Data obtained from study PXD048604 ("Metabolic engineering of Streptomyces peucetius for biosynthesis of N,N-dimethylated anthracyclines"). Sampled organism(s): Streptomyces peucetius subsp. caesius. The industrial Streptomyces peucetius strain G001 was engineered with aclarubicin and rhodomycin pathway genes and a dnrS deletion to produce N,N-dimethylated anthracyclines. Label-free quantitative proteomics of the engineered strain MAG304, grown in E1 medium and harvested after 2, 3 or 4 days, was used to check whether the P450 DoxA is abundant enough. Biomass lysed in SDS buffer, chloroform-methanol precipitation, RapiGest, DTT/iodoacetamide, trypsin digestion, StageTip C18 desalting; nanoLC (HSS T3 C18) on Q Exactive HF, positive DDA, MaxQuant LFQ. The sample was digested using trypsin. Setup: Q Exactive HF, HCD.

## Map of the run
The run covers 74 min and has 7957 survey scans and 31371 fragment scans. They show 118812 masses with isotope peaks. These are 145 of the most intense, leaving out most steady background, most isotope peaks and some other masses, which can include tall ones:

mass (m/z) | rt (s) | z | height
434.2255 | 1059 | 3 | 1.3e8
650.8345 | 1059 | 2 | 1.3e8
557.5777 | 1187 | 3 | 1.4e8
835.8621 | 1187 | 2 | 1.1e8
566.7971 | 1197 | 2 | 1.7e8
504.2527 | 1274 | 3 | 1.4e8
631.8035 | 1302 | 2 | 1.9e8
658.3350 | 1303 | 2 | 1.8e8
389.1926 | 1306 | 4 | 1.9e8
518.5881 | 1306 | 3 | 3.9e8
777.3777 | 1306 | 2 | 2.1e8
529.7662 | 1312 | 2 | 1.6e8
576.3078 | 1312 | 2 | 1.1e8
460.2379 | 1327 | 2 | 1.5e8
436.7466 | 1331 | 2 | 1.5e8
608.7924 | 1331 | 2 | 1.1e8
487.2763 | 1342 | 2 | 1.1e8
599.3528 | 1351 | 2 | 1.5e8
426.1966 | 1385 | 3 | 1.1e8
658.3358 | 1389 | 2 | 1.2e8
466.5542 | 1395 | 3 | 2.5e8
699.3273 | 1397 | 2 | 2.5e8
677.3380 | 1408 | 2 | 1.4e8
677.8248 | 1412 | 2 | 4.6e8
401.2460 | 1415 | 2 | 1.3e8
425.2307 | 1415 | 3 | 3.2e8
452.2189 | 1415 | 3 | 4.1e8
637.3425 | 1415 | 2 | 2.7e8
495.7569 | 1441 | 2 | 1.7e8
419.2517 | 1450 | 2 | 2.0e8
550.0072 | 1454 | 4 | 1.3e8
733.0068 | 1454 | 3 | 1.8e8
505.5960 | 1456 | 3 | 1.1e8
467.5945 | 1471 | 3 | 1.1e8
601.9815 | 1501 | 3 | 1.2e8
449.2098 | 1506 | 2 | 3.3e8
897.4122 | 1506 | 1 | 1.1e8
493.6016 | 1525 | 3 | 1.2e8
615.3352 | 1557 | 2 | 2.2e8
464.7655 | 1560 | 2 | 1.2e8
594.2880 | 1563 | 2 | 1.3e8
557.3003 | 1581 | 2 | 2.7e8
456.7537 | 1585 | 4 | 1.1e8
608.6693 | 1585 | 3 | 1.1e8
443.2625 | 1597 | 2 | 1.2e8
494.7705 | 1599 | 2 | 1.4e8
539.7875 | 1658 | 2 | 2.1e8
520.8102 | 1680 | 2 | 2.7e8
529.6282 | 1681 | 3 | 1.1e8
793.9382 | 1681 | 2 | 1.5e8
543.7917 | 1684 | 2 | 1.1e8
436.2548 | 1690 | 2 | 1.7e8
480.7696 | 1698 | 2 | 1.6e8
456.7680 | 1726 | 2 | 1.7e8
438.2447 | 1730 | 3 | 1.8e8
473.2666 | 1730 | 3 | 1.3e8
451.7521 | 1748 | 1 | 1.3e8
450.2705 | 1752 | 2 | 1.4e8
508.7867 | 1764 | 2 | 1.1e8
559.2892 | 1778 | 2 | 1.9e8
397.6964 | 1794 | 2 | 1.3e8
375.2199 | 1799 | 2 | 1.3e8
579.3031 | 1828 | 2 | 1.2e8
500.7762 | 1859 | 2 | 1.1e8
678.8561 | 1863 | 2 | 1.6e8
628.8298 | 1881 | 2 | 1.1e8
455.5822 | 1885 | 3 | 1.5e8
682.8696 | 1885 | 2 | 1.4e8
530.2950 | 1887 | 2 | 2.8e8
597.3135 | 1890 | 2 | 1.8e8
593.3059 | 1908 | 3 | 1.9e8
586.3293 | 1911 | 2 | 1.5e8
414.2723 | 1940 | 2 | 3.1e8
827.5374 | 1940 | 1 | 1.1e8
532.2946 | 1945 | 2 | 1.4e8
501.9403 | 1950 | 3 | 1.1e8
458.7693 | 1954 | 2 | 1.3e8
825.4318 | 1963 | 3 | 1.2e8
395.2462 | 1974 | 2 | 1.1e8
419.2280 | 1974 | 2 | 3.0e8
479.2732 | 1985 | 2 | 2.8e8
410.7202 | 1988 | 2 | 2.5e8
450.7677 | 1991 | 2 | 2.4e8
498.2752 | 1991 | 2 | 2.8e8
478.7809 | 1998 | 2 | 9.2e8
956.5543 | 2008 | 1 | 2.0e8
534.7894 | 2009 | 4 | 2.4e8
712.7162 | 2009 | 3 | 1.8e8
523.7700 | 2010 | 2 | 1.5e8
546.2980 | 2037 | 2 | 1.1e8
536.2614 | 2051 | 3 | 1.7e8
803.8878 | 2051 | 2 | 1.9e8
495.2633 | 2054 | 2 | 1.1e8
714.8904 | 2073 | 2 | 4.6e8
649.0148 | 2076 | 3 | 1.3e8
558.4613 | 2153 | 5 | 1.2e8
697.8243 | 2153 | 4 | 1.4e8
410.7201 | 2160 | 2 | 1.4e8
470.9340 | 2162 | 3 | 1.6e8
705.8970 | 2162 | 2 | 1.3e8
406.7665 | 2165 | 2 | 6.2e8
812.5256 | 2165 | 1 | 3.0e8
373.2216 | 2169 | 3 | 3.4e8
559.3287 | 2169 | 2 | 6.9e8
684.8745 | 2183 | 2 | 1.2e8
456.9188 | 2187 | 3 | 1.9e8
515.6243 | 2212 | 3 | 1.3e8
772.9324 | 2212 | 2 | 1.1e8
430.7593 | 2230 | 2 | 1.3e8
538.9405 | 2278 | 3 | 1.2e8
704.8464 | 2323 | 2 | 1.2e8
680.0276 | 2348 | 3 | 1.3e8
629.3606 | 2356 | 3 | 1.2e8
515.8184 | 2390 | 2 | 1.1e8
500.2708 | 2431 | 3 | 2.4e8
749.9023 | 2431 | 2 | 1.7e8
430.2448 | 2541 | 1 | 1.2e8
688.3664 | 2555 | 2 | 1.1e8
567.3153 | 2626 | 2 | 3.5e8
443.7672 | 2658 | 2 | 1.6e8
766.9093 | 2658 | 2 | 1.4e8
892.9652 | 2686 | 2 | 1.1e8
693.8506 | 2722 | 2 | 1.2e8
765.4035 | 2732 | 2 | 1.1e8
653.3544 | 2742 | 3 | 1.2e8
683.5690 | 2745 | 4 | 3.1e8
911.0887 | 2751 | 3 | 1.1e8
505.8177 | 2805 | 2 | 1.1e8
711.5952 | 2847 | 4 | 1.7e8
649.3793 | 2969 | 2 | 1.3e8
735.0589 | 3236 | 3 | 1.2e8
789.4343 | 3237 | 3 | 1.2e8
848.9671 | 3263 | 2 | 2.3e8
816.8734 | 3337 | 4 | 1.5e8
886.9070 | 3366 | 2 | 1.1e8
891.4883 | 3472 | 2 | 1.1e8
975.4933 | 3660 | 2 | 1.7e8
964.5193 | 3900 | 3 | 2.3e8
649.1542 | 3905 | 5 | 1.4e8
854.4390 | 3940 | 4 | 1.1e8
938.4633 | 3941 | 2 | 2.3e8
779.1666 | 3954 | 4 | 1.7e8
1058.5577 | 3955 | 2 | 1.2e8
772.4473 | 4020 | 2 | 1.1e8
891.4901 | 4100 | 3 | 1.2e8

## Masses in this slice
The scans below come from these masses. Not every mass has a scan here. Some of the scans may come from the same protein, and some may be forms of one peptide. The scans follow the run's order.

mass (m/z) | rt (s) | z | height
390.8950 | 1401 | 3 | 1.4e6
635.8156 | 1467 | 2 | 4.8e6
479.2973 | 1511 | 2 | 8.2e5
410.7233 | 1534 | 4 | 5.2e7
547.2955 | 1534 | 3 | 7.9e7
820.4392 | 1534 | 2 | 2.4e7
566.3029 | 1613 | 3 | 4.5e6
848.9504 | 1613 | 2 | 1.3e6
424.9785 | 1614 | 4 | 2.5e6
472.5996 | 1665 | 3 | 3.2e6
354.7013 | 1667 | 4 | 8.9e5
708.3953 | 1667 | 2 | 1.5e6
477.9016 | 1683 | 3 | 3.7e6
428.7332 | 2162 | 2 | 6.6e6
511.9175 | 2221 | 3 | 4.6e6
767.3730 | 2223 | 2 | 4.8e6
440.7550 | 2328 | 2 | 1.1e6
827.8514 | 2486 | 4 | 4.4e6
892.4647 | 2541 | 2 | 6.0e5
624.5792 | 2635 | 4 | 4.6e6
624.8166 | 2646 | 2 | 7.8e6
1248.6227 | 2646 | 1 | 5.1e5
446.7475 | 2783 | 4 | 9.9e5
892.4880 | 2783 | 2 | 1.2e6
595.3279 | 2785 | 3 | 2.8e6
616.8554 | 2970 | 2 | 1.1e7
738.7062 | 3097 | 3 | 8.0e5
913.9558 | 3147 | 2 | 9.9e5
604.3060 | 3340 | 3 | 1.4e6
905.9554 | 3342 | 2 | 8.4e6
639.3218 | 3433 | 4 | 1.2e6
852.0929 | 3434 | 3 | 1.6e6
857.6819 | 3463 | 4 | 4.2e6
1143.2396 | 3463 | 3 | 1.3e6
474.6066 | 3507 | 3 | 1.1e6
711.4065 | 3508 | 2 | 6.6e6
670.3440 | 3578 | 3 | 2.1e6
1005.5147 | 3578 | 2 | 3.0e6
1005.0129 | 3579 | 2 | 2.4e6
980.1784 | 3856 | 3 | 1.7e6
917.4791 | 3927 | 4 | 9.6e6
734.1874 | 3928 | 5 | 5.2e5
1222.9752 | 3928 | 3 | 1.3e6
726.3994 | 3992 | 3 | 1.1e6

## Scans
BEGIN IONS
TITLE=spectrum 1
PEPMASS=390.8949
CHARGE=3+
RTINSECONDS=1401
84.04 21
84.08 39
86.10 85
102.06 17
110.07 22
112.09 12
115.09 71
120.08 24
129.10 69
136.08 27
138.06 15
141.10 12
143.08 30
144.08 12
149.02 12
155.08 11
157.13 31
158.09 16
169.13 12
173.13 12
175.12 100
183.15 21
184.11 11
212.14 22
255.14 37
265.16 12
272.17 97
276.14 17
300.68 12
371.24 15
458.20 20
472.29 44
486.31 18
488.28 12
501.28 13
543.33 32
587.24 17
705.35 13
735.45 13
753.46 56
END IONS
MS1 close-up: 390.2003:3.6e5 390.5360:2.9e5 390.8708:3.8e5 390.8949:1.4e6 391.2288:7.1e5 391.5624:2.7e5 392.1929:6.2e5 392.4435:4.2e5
Sequences that fit:
* AAM[Oxidation]KPIATVPR [0.99]
Fragment assignments: 175.12 y1; 272.17 y2; 86.10 imm(L/I); 115.09 a2; 753.46 y7; 472.29 y4; 84.08 imm(K-NH3); 255.14 y2-NH3; 543.33 y5; 143.08 b2; 276.14 int. M[Oxidation]K; 158.09 y1-NH3; 371.24 y3; 735.45 y7-H2O; 112.09 imm(R-NH3)

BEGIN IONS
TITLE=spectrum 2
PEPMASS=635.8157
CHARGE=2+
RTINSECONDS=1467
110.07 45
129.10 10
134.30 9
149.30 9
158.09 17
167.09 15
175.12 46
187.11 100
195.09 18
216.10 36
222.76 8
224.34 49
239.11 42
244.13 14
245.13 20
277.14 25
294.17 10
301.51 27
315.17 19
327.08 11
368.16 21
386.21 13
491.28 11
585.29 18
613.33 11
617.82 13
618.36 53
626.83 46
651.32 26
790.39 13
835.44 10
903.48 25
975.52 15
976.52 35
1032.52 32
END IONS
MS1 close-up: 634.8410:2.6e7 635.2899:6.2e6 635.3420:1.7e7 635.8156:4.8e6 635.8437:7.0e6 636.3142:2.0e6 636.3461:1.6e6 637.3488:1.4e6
Sequences that fit:
* THELC[Carbamidomethyl]EQVVR [0.95]
Fragment assignments: 175.12 y1; 110.07 imm(H); 239.11 b2; 1032.52 y8; 903.48 y7; 368.16 b3; 585.29 y9 2+; 158.09 y1-NH3; 790.39 y6; 613.33 y5-NH3

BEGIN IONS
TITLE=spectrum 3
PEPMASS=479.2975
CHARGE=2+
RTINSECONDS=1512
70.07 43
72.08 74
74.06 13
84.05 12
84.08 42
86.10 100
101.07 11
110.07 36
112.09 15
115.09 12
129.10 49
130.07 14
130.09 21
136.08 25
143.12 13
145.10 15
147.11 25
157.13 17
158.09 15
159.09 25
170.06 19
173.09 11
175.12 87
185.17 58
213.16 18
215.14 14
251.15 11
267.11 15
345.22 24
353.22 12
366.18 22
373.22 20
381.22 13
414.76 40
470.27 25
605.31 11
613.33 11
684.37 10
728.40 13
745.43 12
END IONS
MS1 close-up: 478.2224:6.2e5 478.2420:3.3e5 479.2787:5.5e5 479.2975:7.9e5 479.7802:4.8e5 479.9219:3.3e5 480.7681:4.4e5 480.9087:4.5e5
Sequences that fit: unknown

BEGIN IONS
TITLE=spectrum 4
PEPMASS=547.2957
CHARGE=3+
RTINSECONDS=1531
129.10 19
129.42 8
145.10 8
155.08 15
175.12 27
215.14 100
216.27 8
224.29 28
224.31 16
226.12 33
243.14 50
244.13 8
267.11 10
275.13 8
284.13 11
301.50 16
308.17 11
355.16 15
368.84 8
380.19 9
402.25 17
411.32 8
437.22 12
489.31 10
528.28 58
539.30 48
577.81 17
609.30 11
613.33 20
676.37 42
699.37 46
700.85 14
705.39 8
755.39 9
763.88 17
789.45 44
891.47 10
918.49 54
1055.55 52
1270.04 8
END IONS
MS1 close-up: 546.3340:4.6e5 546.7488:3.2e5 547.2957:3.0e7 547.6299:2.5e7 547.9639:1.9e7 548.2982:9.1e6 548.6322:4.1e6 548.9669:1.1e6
Sequences that fit:
* LEATAVHELHHNLR [0.99]
Fragment assignments: 215.14 a2; 528.28 y8 2+; 918.49 y7; 1055.55 y8; 243.14 b2; 539.30 y4; 699.37 y12 2+; 789.45 y6; 676.37 y5; 226.12 int. ATA-H2O; 175.12 y1; 613.33 y10 2+; 402.25 y3; 577.81 y9 2+; 437.22 int. AVHE; 308.17 int. AVH; 267.11 int. HE; 380.19 int. HEL; 244.13 int. ATA

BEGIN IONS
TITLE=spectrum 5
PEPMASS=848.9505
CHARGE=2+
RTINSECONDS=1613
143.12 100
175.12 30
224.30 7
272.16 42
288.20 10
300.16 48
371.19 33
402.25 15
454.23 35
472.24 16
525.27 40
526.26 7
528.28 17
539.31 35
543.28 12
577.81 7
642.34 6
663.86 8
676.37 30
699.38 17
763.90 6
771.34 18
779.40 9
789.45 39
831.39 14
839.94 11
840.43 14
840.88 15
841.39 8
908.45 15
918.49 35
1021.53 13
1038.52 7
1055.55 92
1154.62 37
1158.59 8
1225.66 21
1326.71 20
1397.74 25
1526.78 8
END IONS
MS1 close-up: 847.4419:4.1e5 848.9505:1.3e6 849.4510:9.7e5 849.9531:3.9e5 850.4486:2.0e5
Relative to scan 4, the neutral mass is about 57.02 Da heavier. Recurring here: scan 4's y4, y5, y6, y7, y8, y8 2+, y9 2+ and y12 2+. Moved by the same mass: scan 4's b2 to 300.16.
Sequences that fit:
* [Carbamidomethyl]-LEATAVHELHHNLR [0.90]
Fragment assignments: 143.12 a1; 1055.55 y8; 300.16 b2; 272.16 a2; 525.27 b5-H2O; 789.45 y6; 1154.62 y9; 454.23 b4-H2O; 539.31 y4; 918.49 y7; 371.19 b3; 676.37 y5; 175.12 y1; 1397.74 y12; 1225.66 y10; 1326.71 y11; 699.38 y12 2+; 528.28 y8 2+; 472.24 b4; 908.45 b8; 402.25 y3; 840.43 p-NH3 2+; 1021.53 b9; 543.28 b5; 839.94 p-H2O 2+; 288.20 y2; 779.40 b7; 1158.59 b10; 663.86 y11 2+; 1526.78 y13; 1038.52 y8-NH3; 577.81 y9 2+; 763.90 y13 2+; 642.34 b6

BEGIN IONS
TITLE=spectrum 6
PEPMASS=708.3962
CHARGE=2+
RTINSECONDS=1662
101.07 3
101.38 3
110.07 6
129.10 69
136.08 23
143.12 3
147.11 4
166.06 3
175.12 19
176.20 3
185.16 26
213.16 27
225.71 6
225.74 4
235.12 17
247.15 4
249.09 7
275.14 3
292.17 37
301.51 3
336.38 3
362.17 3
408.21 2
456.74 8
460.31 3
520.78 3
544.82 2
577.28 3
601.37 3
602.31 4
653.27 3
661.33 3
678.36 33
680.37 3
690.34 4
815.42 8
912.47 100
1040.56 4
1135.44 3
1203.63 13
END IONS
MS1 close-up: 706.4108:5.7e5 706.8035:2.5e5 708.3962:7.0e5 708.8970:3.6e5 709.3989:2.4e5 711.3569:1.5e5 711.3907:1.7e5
Sequences that fit:
* VIYKPHPFTGTR [0.99]
Fragment assignments: 912.47 y8; 292.17 int. YK; 678.36 y6; 213.16 b2; 185.16 a2; 136.08 imm(Y); 175.12 y1; 235.12 int. PH; 1203.63 y10; 815.42 y7; 456.74 y8 2+; 110.07 imm(H); 1040.56 y9; 661.33 y6-NH3; 601.37 b5; 408.21 y7 2+

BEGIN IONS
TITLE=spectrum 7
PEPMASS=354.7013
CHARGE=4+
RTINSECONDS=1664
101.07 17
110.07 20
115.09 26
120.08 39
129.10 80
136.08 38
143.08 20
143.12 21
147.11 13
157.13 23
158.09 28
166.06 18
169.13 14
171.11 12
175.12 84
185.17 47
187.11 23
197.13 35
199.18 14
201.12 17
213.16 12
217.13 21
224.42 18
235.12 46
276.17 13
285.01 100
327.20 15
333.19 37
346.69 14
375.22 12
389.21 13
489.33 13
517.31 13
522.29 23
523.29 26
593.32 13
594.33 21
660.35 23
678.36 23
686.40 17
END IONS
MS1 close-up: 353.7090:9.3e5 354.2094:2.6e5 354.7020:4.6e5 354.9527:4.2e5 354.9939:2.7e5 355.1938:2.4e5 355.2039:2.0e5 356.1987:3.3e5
Same neutral mass as scan 6, in a different charge state and at about the same time. Recurring here: scan 6's b2, y1 and y6.
Sequences that fit:
* VIYKPHPFTGTR [0.90]
Fragment assignments: 175.12 y1; 185.17 a2; 120.08 imm(F); 136.08 imm(Y); 333.19 y3; 158.09 y1-NH3; 660.35 y6-H2O; 678.36 y6; 110.07 imm(H); 276.17 y2; 213.16 b2

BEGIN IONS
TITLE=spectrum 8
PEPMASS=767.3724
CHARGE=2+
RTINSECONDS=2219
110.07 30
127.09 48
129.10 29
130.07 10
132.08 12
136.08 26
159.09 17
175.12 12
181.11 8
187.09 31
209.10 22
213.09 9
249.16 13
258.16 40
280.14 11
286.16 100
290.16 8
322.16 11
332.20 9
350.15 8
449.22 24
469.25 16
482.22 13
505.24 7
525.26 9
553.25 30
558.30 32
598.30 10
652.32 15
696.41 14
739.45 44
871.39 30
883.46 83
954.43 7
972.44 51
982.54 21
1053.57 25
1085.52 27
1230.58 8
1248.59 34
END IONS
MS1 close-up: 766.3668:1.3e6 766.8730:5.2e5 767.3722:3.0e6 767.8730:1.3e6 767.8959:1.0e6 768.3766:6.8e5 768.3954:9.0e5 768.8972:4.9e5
Sequences that fit:
* VWYLTGTDEHGQK [0.99]
Fragment assignments: 286.16 b2; 972.44 y9; 258.16 a2; 1248.59 y11; 110.07 imm(H); 871.39 y8; 129.10 y1-H2O; 1085.52 y10; 136.08 imm(Y); 449.22 b3; 159.09 imm(W); 469.25 y4; 322.16 int. WY-CO; 598.30 y5; 332.20 y3; 350.15 int. WY; 1230.58 y11-H2O; 954.43 y9-H2O

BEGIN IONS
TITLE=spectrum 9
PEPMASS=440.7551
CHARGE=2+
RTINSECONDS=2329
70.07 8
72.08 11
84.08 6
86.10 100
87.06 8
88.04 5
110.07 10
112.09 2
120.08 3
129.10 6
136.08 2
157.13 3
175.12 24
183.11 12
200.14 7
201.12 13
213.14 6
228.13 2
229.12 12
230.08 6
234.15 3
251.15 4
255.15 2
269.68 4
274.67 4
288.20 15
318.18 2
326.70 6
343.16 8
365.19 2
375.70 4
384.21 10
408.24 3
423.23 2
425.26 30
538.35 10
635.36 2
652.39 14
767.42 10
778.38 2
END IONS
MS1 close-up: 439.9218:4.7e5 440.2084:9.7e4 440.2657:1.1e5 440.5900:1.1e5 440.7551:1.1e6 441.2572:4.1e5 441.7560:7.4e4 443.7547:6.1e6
Sequences that fit:
* LDNLHIR [0.99]
Fragment assignments: 86.10 imm(L/I); 425.26 y3; 175.12 y1; 288.20 y2; 652.39 y5; 201.12 a2; 229.12 b2; 110.07 imm(H); 538.35 y4; 384.21 y6 2+; 767.42 y6; 87.06 imm(N); 343.16 b3; 200.14 int. NL-CO; 326.70 y5 2+; 230.08 int. DN; 88.04 imm(D); 251.15 int. LH; 269.68 y4 2+; 375.70 y6-NH3 2+; 408.24 y3-NH3; 228.13 int. NL; 365.19 int. NLH; 318.18 y5-NH3 2+; 112.09 imm(R-NH3); 635.36 y5-NH3

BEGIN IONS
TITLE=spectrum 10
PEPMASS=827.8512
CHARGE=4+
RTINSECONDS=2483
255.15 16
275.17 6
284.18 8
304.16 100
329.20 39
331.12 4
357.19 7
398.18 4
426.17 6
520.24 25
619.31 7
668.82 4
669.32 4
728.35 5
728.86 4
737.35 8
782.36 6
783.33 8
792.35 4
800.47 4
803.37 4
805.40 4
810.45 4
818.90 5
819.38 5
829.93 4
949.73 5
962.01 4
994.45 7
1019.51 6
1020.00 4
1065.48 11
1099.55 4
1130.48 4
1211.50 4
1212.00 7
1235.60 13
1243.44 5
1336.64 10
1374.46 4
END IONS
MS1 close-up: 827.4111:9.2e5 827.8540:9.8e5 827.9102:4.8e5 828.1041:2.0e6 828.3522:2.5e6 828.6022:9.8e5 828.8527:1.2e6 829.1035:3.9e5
Sequences that fit: no peptide assigned

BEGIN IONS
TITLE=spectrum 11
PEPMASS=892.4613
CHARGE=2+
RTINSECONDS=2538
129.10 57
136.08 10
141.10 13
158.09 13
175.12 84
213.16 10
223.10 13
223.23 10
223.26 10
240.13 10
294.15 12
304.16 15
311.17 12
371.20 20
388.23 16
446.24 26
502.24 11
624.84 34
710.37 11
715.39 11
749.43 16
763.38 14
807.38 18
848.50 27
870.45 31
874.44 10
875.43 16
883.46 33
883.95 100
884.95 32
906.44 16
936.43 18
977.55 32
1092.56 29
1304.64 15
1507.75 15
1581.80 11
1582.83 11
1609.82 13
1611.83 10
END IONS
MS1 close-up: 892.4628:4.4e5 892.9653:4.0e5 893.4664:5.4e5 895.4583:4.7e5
Sequences that fit:
* MKFERDEVTFLGGVR [0.50]
* MKFERDEVTFIGGVR [0.50]
Mass alone cannot separate the I and L versions.
Fragment assignments, taking the likeliest candidate: 883.95 p-NH3 2+; 175.12 y1; 624.84 y11 2+; 883.46 p-H2O 2+; 977.55 y9; 1092.56 y10; 848.50 y8; 371.20 y4-NH3; 936.43 b7; 807.38 b6; 388.23 y4; 749.43 y7; 1507.75 y13-NH3; 1609.82 b14; 158.09 y1-NH3

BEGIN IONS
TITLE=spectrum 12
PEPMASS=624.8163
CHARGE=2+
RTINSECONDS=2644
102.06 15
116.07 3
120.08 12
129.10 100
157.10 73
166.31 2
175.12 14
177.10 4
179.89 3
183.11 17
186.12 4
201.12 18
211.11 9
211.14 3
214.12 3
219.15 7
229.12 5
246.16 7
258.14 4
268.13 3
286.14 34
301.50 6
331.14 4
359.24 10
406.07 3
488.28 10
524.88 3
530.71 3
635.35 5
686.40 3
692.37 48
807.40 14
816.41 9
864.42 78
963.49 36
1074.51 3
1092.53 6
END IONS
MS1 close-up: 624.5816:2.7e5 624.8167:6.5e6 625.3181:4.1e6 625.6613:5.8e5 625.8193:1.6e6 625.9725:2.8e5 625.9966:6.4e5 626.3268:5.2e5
Sequences that fit:
* GVEVGDGFELAR [0.99]
Fragment assignments: 129.10 a2; 864.42 y8; 157.10 b2; 692.37 y6; 963.49 y9; 286.14 b3; 201.12 int. VE-CO; 102.06 imm(E); 807.40 y7; 175.12 y1; 120.08 imm(F); 359.24 y3; 488.28 y4; 211.11 int. VE-H2O; 246.16 y2; 1092.53 y10; 635.35 y5; 229.12 int. VE; 258.14 a3; 268.13 b3-H2O; 1074.51 b11

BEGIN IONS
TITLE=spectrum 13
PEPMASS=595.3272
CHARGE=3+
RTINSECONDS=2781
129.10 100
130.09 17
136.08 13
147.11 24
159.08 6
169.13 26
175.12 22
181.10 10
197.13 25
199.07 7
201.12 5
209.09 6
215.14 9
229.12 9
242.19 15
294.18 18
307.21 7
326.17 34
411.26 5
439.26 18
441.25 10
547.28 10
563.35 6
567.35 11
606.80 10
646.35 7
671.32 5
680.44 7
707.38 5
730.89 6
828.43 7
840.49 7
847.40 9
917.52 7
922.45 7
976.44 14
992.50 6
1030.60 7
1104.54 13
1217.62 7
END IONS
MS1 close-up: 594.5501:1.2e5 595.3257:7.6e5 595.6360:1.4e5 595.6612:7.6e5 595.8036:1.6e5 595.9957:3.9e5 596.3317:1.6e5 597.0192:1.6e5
Sequences that fit:
* KPVEILKEENYFFK [0.99]
Fragment assignments: 129.10 y1-H2O; 326.17 int. PVE; 147.11 y1; 294.18 y2; 439.26 int. PVEI; 130.09 y1-NH3; 976.44 y7; 136.08 imm(Y); 1104.54 y8; 567.35 b5; 441.25 y3; 847.40 y6; 1217.62 y9; 828.43 y13 2+; 680.44 b6; 307.21 b3-H2O

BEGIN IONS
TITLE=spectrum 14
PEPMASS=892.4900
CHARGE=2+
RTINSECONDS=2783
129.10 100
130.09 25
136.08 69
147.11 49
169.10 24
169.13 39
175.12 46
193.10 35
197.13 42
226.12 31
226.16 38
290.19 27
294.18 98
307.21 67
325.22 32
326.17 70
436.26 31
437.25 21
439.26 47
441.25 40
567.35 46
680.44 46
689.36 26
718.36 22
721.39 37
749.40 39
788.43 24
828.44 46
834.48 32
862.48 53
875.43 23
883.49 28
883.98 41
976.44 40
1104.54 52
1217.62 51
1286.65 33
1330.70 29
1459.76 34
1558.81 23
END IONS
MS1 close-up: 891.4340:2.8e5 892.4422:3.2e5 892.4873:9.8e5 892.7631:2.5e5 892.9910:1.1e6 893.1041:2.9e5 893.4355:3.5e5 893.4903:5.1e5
The same neutral mass as scan 13, at another charge and at about the same time. Recurring here: that scan's b6, y1, y2, y3, y7, y8, y9 and y13 2+.
Sequences that fit:
* KPVEILKEENYFFK [0.99]
Fragment assignments: 129.10 y1-H2O; 294.18 y2; 326.17 int. PVE; 136.08 imm(Y); 307.21 b3-H2O; 1104.54 y8; 1217.62 y9; 147.11 y1; 439.26 int. PVEI; 680.44 b6; 828.44 y13 2+; 567.35 b5; 197.13 int. PV; 883.98 p-NH3 2+; 441.25 y3; 976.44 y7; 169.13 int. PV-CO; 226.16 b2; 1459.76 y11; 325.22 b3; 436.26 b4-H2O; 1330.70 y10; 883.49 p-H2O 2+; 130.09 y1-NH3; 1558.81 y12; 718.36 y5

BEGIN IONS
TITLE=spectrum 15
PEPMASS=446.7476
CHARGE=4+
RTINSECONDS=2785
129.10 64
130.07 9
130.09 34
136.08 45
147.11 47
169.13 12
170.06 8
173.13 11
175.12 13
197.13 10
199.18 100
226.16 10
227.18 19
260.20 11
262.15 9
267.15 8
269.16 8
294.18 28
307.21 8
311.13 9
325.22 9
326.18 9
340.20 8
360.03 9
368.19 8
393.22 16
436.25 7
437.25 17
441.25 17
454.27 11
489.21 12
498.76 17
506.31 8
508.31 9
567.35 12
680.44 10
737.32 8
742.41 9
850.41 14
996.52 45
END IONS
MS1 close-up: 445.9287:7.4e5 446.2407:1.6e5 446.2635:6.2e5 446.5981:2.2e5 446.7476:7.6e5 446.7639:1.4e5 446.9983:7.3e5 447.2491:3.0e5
Same neutral mass as scan 13, at another charge and at about the same time. The peaks in common include scan 13's b5, b6, y1, y2 and y3.
Sequences that fit:
* KPVEILKEENYFFK [0.99]
Fragment assignments: 129.10 y1-H2O; 147.11 y1; 136.08 imm(Y); 130.09 y1-NH3; 294.18 y2; 441.25 y3; 567.35 b5; 454.27 b4; 226.16 b2; 680.44 b6; 325.22 b3; 307.21 b3-H2O; 436.25 b4-H2O

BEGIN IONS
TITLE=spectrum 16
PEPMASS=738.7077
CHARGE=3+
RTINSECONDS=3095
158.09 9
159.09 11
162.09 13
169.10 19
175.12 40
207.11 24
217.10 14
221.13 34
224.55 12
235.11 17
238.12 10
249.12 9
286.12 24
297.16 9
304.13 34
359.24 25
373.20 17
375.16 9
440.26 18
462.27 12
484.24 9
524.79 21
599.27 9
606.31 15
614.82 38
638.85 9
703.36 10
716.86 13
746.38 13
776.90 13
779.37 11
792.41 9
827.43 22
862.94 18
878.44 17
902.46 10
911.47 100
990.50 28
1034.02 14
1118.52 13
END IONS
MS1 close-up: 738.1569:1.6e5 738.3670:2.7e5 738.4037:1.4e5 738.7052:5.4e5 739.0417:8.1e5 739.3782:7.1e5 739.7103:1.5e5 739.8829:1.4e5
Sequences that fit:
* FSSAPATFELDTSRLEISSR [0.99]
Fragment assignments: 911.47 y16 2+; 175.12 y1; 304.13 b3-H2O; 221.13 int. TF-CO; 990.50 y18 2+; 207.11 a2; 827.43 y14 2+; 524.79 y9 2+; 169.10 int. AP; 862.94 y15 2+; 235.11 b2; 1034.02 y19 2+; 217.10 b2-H2O; 776.90 y13 2+; 462.27 y4; 703.36 y12 2+; 902.46 y16-H2O 2+; 375.16 b4-H2O; 249.12 int. TF; 158.09 y1-NH3; 638.85 y11 2+

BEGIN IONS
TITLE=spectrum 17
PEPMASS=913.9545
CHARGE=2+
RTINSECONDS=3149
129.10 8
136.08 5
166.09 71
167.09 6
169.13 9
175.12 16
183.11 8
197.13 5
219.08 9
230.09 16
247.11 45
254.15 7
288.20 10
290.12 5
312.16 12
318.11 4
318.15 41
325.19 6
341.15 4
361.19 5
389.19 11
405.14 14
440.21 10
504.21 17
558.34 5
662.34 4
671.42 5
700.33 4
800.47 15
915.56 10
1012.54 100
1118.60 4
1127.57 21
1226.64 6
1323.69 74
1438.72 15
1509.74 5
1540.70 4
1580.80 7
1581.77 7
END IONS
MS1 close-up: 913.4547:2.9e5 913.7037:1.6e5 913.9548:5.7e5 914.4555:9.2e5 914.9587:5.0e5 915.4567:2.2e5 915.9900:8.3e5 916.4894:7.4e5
Sequences that fit:
* VM[Oxidation]AADPVDPDELAQLAR [0.99]
Fragment assignments: 1012.54 y9; 1323.69 y12; 247.11 b2; 318.15 b3; 1127.57 y10; 504.21 b5; 175.12 y1; 800.47 y7; 1438.72 y13; 405.14 int. M[Oxidation]AAD; 312.16 int. DPV; 389.19 b4; 440.21 b5-CH4SO; 169.13 int. PV-CO; 219.08 int. M[Oxidation]A; 183.11 b2-CH4SO; 254.15 b3-CH4SO; 1580.80 y15; 325.19 b4-CH4SO; 1226.64 y11; 290.12 int. M[Oxidation]AA; 197.13 int. PV; 558.34 y5; 671.42 y6; 361.19 a4; 662.34 y12 2+; 700.33 b7

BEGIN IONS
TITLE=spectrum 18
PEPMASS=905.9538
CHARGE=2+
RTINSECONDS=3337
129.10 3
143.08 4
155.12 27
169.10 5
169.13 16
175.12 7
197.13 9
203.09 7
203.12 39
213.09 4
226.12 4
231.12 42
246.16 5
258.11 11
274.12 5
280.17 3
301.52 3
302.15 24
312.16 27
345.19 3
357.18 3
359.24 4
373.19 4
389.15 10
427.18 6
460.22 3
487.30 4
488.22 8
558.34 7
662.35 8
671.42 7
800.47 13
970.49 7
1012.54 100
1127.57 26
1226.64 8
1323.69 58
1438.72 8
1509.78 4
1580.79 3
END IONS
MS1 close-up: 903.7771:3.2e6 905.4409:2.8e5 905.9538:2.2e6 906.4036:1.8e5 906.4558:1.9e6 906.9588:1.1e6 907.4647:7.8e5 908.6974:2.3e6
Compared with scan 17, this peptide measures about 16.00 Da lighter. Recurring here: that scan's y7, y9, y10, y11, y12, y12 2+, y13 and y15. Shifted by that mass: scan 17's b2 to 231.12, b3 to 302.15, b4 to 373.19, b5 to 488.22.
Sequences that fit:
* VMAADPVDPDELAQLAR [0.99]
Fragment assignments: 1012.54 y9; 1323.69 y12; 231.12 b2; 203.12 a2; 312.16 int. DPV; 1127.57 y10; 302.15 b3; 169.13 int. PV-CO; 800.47 y7; 258.11 int. AAD; 389.15 int. MAAD; 197.13 int. PV; 1438.72 y13; 488.22 b5; 662.35 y12 2+; 1226.64 y11; 558.34 y5; 175.12 y1; 671.42 y6; 427.18 int. DPVD; 274.12 int. MAA; 246.16 y2; 373.19 b4; 487.30 y4; 359.24 y3; 213.09 int. DP; 143.08 int. AA; 345.19 a4; 1580.79 y15; 460.22 a5

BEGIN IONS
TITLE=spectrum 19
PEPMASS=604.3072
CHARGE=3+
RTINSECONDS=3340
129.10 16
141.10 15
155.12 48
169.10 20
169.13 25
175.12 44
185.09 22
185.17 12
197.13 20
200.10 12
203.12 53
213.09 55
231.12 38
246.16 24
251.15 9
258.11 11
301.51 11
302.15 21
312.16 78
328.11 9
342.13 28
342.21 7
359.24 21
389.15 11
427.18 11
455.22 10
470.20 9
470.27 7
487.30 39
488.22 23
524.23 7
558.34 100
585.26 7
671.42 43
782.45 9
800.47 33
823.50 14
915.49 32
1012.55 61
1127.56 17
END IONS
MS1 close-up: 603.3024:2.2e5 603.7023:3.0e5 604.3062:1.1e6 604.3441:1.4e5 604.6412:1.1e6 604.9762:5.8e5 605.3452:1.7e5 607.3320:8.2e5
The same neutral mass as scan 18, in a different charge state and at about the same time. Shared peaks include scan 18's y2, y3, y4, y5, y6, y7, y9 and y10.
Sequences that fit:
* VMAADPVDPDELAQLAR [0.99]
Fragment assignments: 558.34 y5; 312.16 int. DPV; 1012.55 y9; 213.09 int. DP; 203.12 a2; 175.12 y1; 671.42 y6; 487.30 y4; 231.12 b2; 800.47 y7; 915.49 y8; 342.13 int. PDE; 169.13 int. PV-CO; 246.16 y2; 488.22 b5; 185.09 int. DP-CO; 302.15 b3; 359.24 y3; 197.13 int. PV; 1127.56 y10; 200.10 int. AQ; 427.18 int. DPVD; 389.15 int. MAAD; 258.11 int. AAD; 455.22 int. PDEL; 328.11 int. DPD; 782.45 y7-H2O; 470.20 b5-H2O; 342.21 y3-NH3; 585.26 b6; 470.27 y4-NH3; 524.23 int. PVDPD

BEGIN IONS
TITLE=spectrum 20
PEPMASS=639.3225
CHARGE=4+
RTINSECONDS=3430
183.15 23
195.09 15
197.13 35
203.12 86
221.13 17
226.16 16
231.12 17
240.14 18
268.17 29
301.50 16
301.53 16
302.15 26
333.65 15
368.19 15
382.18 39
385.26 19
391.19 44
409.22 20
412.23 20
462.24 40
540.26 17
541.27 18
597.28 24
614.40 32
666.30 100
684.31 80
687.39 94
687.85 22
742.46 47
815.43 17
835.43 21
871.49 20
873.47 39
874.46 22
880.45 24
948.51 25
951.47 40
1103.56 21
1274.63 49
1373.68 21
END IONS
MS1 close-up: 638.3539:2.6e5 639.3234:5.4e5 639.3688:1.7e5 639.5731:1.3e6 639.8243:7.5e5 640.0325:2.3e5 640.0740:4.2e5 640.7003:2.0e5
Sequences that fit:
* HGLTMGSPVAVMVGNTEWPKWEK [0.99]
Fragment assignments: 666.30 b7-H2O; 687.39 y5; 203.12 int. VM-CO; 684.31 b7; 1274.63 y10; 391.19 b8 2+; 462.24 y3; 951.47 b10; 873.47 y6; 382.18 b8-H2O 2+; 197.13 int. PV; 268.17 int. PVA; 302.15 int. AVM; 597.28 b6; 880.45 b9; 1373.68 y11; 1103.56 y8; 409.22 b4; 231.12 int. VM; 540.26 b5; 226.16 int. PK; 333.65 b7-H2O 2+; 195.09 b2

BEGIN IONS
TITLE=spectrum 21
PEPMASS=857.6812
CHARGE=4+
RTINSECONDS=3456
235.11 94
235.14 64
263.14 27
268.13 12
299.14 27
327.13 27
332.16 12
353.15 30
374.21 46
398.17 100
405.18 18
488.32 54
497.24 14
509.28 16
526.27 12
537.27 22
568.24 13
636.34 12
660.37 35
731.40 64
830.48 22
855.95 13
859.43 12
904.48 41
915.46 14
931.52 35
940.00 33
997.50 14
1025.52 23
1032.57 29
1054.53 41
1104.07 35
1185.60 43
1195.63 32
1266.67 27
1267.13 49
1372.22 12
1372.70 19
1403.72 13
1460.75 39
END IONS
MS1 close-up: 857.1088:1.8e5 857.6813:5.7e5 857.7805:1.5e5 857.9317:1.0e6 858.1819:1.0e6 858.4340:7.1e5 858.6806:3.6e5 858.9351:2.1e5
Sequences that fit:
* AYYVSTPIYYVNDAPHLGHAYTTVAGDVLTR [0.99]
Fragment assignments: 398.17 b3; 235.11 b2; 731.40 y7; 235.14 int. YV-CO; 488.32 y4; 1267.13 y23 2+; 374.21 int. PIY; 1185.60 y22 2+; 904.48 y17 2+; 1054.53 y20 2+; 1460.75 y14; 660.37 y6; 931.52 y9; 1104.07 y21 2+; 940.00 y18 2+; 1195.63 y11; 1032.57 y10; 263.14 int. YV; 1266.67 y12; 299.14 int. YY-CO; 327.13 int. YY; 830.48 y8; 537.27 int. PIYY; 997.50 y19 2+; 497.24 b4; 1403.72 y13; 855.95 y16 2+; 636.34 int. PIYYV

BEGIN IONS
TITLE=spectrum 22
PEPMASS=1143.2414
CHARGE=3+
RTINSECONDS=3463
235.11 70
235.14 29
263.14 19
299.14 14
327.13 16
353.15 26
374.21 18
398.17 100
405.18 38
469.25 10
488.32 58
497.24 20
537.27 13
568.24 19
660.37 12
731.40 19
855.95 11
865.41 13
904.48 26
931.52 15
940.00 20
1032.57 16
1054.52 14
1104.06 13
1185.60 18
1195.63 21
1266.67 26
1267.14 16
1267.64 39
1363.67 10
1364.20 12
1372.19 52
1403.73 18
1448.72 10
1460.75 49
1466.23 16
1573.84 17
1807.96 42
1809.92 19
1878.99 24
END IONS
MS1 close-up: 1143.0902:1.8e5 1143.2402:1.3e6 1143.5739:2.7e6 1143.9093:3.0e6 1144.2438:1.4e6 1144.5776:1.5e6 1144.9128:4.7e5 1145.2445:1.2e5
The same neutral mass as scan 21, in a different charge state and at about the same time. Shared peaks include scan 21's y14, y16 2+, y17 2+, y18 2+, y20 2+, y21 2+, y22 2+ and y23 2+.
Sequences that fit:
* AYYVSTPIYYVNDAPHLGHAYTTVAGDVLTR [0.99]
Fragment assignments: 398.17 b3; 235.11 b2; 488.32 y4; 1372.19 y25 2+; 1460.75 y14; 1807.96 y17; 1267.64 y23 2+ isotope; 235.14 int. YV-CO; 1266.67 y12; 904.48 y17 2+; 1878.99 y18; 1195.63 y11; 940.00 y18 2+; 497.24 b4; 731.40 y7; 263.14 int. YV; 374.21 int. PIY; 1185.60 y22 2+; 1403.73 y13; 1573.84 y15; 1466.23 y27 2+; 1032.57 y10; 1267.14 y23 2+; 327.13 int. YY; 931.52 y9; 1054.52 y20 2+; 299.14 int. YY-CO; 1104.06 y21 2+; 537.27 int. PIYY; 660.37 y6; 855.95 y16 2+; 1363.67 y25-NH3 2+; 469.25 a4

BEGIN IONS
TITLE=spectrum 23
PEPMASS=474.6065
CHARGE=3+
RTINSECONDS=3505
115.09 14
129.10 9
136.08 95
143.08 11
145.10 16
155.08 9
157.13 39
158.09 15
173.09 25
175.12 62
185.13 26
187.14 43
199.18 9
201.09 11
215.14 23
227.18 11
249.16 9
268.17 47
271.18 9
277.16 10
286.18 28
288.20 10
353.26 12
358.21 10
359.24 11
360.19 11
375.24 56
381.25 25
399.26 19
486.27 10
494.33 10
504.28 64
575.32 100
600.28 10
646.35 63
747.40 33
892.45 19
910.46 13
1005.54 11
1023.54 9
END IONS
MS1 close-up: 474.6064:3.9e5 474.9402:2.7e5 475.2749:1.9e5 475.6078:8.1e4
Sequences that fit:
* LATILYTAAESLR [0.99]
Fragment assignments: 575.32 y5; 136.08 imm(Y); 504.28 y4; 646.35 y6; 175.12 y1; 375.24 y3; 268.17 b3-H2O; 187.14 int. TI-CO; 157.13 a2; 747.40 y7; 286.18 b3; 185.13 b2; 381.25 b4-H2O; 173.09 int. AT; 215.14 int. TI; 892.45 y8-H2O; 399.26 b4; 145.10 int. AT-CO; 158.09 y1-NH3; 115.09 int. AA-CO; 910.46 y8; 1005.54 y9-H2O; 227.18 int. IL; 143.08 int. AA; 201.09 int. AE; 288.20 y2; 277.16 int. LY; 358.21 y3-NH3; 494.33 b5-H2O; 486.27 y4-H2O; 249.16 int. LY-CO; 271.18 y2-NH3; 155.08 int. AT-H2O; 1023.54 y9; 199.18 int. IL-CO

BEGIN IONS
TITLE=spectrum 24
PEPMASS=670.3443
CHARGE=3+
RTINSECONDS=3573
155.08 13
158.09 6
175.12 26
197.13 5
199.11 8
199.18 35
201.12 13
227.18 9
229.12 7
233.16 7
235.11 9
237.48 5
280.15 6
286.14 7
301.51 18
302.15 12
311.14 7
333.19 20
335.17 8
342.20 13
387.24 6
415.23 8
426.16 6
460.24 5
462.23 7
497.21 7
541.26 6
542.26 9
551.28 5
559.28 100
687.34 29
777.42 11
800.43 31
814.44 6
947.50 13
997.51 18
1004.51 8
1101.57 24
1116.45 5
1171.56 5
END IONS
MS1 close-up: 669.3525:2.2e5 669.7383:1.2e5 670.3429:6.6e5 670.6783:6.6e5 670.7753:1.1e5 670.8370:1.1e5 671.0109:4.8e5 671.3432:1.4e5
Sequences that fit:
* LLDFYAANPGFIQPESAR [0.99]
Fragment assignments: 559.28 y5; 199.18 a2; 800.43 y7; 687.34 y6; 175.12 y1; 1101.57 y10; 333.19 y3; 947.50 y8; 342.20 b3; 155.08 int. PG; 201.12 int. LD-CO; 302.15 int. PGF; 227.18 b2; 235.11 int. YA; 542.26 y5-NH3; 1004.51 y9; 335.17 y6-H2O 2+; 415.23 int. PGFI; 497.21 int. DFYA; 229.12 int. LD; 462.23 y4; 311.14 int. FY; 280.15 y5 2+; 158.09 y1-NH3

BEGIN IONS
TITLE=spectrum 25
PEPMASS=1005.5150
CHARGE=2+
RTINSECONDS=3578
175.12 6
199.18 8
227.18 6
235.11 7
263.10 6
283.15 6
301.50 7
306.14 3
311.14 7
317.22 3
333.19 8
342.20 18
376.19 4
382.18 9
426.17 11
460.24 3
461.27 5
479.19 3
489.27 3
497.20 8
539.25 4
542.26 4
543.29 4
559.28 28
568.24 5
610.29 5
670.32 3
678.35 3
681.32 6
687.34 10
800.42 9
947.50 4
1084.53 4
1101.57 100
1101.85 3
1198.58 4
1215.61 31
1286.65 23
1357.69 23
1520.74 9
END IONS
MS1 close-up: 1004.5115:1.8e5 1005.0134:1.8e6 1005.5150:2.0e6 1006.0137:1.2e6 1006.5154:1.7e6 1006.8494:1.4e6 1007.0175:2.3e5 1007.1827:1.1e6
Sequences that fit:
* LLDFYAANPGFIQPESAR isolated at M+1 [0.99]
Fragment assignments: 1101.57 y10; 1215.61 y11; 559.28 y5; 1357.69 y13; 1286.65 y12; 342.20 b3; 426.17 int. DFY; 687.34 y6; 1520.74 y14; 800.42 y7; 382.18 int. FYA; 199.18 a2; 497.20 int. DFYA; 333.19 y3; 235.11 int. YA; 311.14 int. FY; 227.18 b2; 175.12 y1; 263.10 int. DF; 283.15 int. FY-CO; 461.27 a4; 1198.58 y11-NH3; 947.50 y8; 1084.53 y10-NH3; 542.26 y5-NH3; 539.25 int. LDFY; 376.19 int. LDF; 670.32 y6-NH3; 306.14 int. YAA; 489.27 b4

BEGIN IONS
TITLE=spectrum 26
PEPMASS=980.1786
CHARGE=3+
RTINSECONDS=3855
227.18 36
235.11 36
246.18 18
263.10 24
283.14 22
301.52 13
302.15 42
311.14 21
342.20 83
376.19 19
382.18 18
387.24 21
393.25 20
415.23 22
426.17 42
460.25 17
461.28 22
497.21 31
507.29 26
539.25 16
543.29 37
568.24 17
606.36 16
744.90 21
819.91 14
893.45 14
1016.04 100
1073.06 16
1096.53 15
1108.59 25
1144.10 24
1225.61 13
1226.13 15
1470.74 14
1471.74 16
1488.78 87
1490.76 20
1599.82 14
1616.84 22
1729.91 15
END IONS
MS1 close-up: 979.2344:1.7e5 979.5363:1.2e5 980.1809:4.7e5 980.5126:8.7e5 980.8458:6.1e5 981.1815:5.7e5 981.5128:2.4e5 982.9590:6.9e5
Relative to scan 24, the neutral mass is about 929.50 Da heavier. Shared peaks include that scan's b2 and b3. Shifted by that mass, divided by the ion's charge: scan 24's y5 to 1488.78 (y13 here), y5 2+ to 744.90 (y13 2+ here), y6 to 1616.84 (y14 here), y7 to 1729.91 (y15 here).
Sequences that fit:
* LLDFYAANPGFIQPESARNEVVNFVK [0.99]
Fragment assignments: 1016.04 y18 2+; 1488.78 y13; 342.20 b3; 426.17 int. DFY; 302.15 int. PGF; 543.29 int. PGFIQ; 227.18 b2; 235.11 int. YA; 497.21 int. DFYA; 507.29 y4; 1108.59 y20 2+; 1144.10 y21 2+; 263.10 int. DF; 283.14 int. FY-CO; 1616.84 y14; 415.23 int. PGFI; 311.14 int. FY; 744.90 y13 2+; 393.25 y3; 376.19 int. LDF; 246.18 y2; 382.18 int. FYA; 1073.06 y19 2+; 1471.74 y13-NH3; 539.25 int. LDFY; 606.36 y5; 1729.91 y15; 1599.82 y14-NH3

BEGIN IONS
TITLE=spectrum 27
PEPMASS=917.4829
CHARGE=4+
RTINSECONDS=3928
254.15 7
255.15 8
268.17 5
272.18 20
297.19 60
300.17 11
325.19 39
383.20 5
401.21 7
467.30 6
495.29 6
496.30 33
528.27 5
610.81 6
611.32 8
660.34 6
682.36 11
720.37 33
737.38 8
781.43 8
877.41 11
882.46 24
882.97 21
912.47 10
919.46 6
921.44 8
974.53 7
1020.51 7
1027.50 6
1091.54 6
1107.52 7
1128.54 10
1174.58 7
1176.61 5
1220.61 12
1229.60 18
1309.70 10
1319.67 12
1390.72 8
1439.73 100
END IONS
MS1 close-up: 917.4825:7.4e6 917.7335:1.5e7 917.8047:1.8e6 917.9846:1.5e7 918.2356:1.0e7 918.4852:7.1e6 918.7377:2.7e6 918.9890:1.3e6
Sequences that fit:
* WLTAGESHGPALVATLEGLPAGVPITTDMVADHLAR [0.90]
Fragment assignments: 1439.73 y13; 325.19 int. PAGV; 496.30 y4; 720.37 y13 2+; 882.46 y17 2+; 272.18 a2; 1229.60 y11; 1220.61 b12; 1319.67 b13; 682.36 y6; 300.17 b2; 912.47 y8; 1128.54 y10; 737.38 b15-H2O 2+; 1390.72 b14; 611.32 y5; 921.44 b9-H2O; 781.43 y7; 254.15 int. GVP; 1107.52 b11; 401.21 b3; 1027.50 y9; 610.81 b12 2+; 660.34 b13 2+; 528.27 int. PITTD; 383.20 b3-H2O; 268.17 int. GLP

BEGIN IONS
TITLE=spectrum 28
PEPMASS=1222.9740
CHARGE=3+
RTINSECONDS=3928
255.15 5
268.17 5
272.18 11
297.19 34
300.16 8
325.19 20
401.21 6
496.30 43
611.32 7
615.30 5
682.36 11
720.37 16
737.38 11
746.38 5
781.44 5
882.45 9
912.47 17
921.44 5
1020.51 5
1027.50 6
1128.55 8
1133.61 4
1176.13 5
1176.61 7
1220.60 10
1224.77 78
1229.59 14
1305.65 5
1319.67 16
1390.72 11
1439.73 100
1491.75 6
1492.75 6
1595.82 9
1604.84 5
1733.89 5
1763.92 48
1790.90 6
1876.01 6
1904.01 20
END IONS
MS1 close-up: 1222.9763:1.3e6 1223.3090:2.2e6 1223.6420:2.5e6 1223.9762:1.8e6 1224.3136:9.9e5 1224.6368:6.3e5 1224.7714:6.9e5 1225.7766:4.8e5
Same neutral mass as scan 27, at another charge and at about the same time. Recurring here: that scan's y7, y8, y9, y10, y11, y13, y13 2+ and y17 2+.
Sequences that fit:
* WLTAGESHGPALVATLEGLPAGVPITTDMVADHLAR [0.99]
Fragment assignments: 1439.73 y13; 1763.92 y17; 496.30 y4; 325.19 int. PAGV; 1904.01 b19; 912.47 y8; 720.37 y13 2+; 1319.67 b13; 1229.59 y11; 682.36 y6; 737.38 b15-H2O 2+; 272.18 a2; 1390.72 b14; 1220.60 b12; 1595.82 y15; 882.45 y17 2+; 1128.55 y10; 611.32 y5; 1027.50 y9; 1492.75 b15 isotope; 1491.75 b15; 1790.90 b18; 1604.84 b16; 1733.89 b17; 746.38 b15 2+; 615.30 y11 2+; 781.44 y7; 268.17 int. GLP

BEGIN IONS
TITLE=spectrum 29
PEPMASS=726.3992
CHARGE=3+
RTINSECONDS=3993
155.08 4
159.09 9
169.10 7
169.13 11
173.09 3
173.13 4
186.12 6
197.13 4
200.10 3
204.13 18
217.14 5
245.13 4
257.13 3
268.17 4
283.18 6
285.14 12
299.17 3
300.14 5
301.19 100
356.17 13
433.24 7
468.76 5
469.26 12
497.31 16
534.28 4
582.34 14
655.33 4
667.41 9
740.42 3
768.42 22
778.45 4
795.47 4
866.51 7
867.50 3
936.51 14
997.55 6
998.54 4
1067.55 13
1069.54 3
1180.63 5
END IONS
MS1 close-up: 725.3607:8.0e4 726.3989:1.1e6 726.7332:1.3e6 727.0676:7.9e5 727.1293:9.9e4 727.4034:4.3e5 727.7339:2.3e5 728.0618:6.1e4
Sequences that fit:
* FHAIIWPAMLMAQGLPVPGK [0.99]
Fragment assignments: 301.19 y3; 768.42 b6; 204.13 y2; 497.31 y5; 936.51 b8; 582.34 b5; 356.17 b3; 1067.55 b9; 469.26 b4; 285.14 b2; 169.13 int. PV-CO; 159.09 imm(W); 667.41 y7; 866.51 y9; 169.10 int. PA; 433.24 b7 2+; 186.12 y2-H2O; 283.18 y3-H2O; 997.55 y10; 300.14 int. PAM; 217.14 int. ML-CO; 1180.63 b10; 468.76 b8 2+; 245.13 int. ML; 155.08 int. PG; 534.28 b9 2+; 795.47 y8; 197.13 int. PV; 268.17 int. GLP; 200.10 int. AQ; 257.13 int. AQG; 740.42 a6; 299.17 int. QGL

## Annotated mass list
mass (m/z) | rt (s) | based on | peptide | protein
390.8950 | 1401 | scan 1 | AAM[Oxidation]KPIATVPR | aroC
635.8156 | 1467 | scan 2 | THELC[Carbamidomethyl]EQVVR | -
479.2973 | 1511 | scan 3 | no label | -
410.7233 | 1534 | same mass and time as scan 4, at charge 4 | LEATAVHELHHNLR | -
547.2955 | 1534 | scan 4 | LEATAVHELHHNLR | -
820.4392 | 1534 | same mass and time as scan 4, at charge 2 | LEATAVHELHHNLR | -
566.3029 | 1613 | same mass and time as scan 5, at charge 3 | [Carbamidomethyl]-LEATAVHELHHNLR | -
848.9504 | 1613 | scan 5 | [Carbamidomethyl]-LEATAVHELHHNLR | -
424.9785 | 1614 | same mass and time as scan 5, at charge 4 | [Carbamidomethyl]-LEATAVHELHHNLR | -
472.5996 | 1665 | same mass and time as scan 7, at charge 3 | VIYKPHPFTGTR | -
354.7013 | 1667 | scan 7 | VIYKPHPFTGTR | -
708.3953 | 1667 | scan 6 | VIYKPHPFTGTR | -
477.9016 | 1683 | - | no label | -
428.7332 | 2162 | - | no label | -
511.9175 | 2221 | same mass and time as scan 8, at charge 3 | VWYLTGTDEHGQK | metG
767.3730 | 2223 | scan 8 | VWYLTGTDEHGQK | metG
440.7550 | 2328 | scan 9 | LDNLHIR | aroC
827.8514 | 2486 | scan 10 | no label | -
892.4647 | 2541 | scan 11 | MKFERDEVTFLGGVR (I or L uncertain) | aroC
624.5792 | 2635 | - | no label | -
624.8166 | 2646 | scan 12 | GVEVGDGFELAR | aroC
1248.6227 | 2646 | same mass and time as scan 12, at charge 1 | GVEVGDGFELAR | aroC
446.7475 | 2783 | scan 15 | KPVEILKEENYFFK | metG
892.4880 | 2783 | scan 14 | KPVEILKEENYFFK | metG
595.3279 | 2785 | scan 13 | KPVEILKEENYFFK | metG
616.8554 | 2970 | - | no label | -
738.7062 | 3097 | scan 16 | FSSAPATFELDTSRLEISSR | -
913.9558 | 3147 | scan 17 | VM[Oxidation]AADPVDPDELAQLAR | aroC
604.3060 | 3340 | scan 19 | VMAADPVDPDELAQLAR | aroC
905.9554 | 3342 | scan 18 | VMAADPVDPDELAQLAR | aroC
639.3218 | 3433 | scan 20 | HGLTMGSPVAVMVGNTEWPKWEK | aroC
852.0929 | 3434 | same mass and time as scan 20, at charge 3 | HGLTMGSPVAVMVGNTEWPKWEK | aroC
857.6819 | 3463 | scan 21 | AYYVSTPIYYVNDAPHLGHAYTTVAGDVLTR | metG
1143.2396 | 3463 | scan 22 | AYYVSTPIYYVNDAPHLGHAYTTVAGDVLTR | metG
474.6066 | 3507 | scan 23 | LATILYTAAESLR | metG
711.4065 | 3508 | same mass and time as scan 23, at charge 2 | LATILYTAAESLR | metG
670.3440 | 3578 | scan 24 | LLDFYAANPGFIQPESAR | metG
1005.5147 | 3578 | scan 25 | LLDFYAANPGFIQPESAR isolated at M+1 | metG
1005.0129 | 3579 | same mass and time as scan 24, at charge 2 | LLDFYAANPGFIQPESAR | metG
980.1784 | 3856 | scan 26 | LLDFYAANPGFIQPESARNEVVNFVK | metG
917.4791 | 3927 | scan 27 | WLTAGESHGPALVATLEGLPAGVPITTDMVADHLAR | aroC
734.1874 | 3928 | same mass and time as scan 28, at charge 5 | WLTAGESHGPALVATLEGLPAGVPITTDMVADHLAR | aroC
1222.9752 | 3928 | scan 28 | WLTAGESHGPALVATLEGLPAGVPITTDMVADHLAR | aroC
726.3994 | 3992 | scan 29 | FHAIIWPAMLMAQGLPVPGK | metG

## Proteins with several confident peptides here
- Scans 1, 9, 11, 12, 17, 18, 19, 20, 27 and 28: 7 peptides of Chorismate synthase (aroC, A0ABY6I2N3). These scans cover residues 6-41, 52-106, 262-273, 314-324 and 388-394 of its 394 residues.
- Scans 8, 13, 14, 15, 21, 22, 23, 24, 25, 26 and 29: 7 peptides of Methionine--tRNA ligase (metG, A0ABY6I8N3). These scans cover residues 13-43, 52-64, 164-177, 185-210, 278-297 and 457-469 of its 535 residues.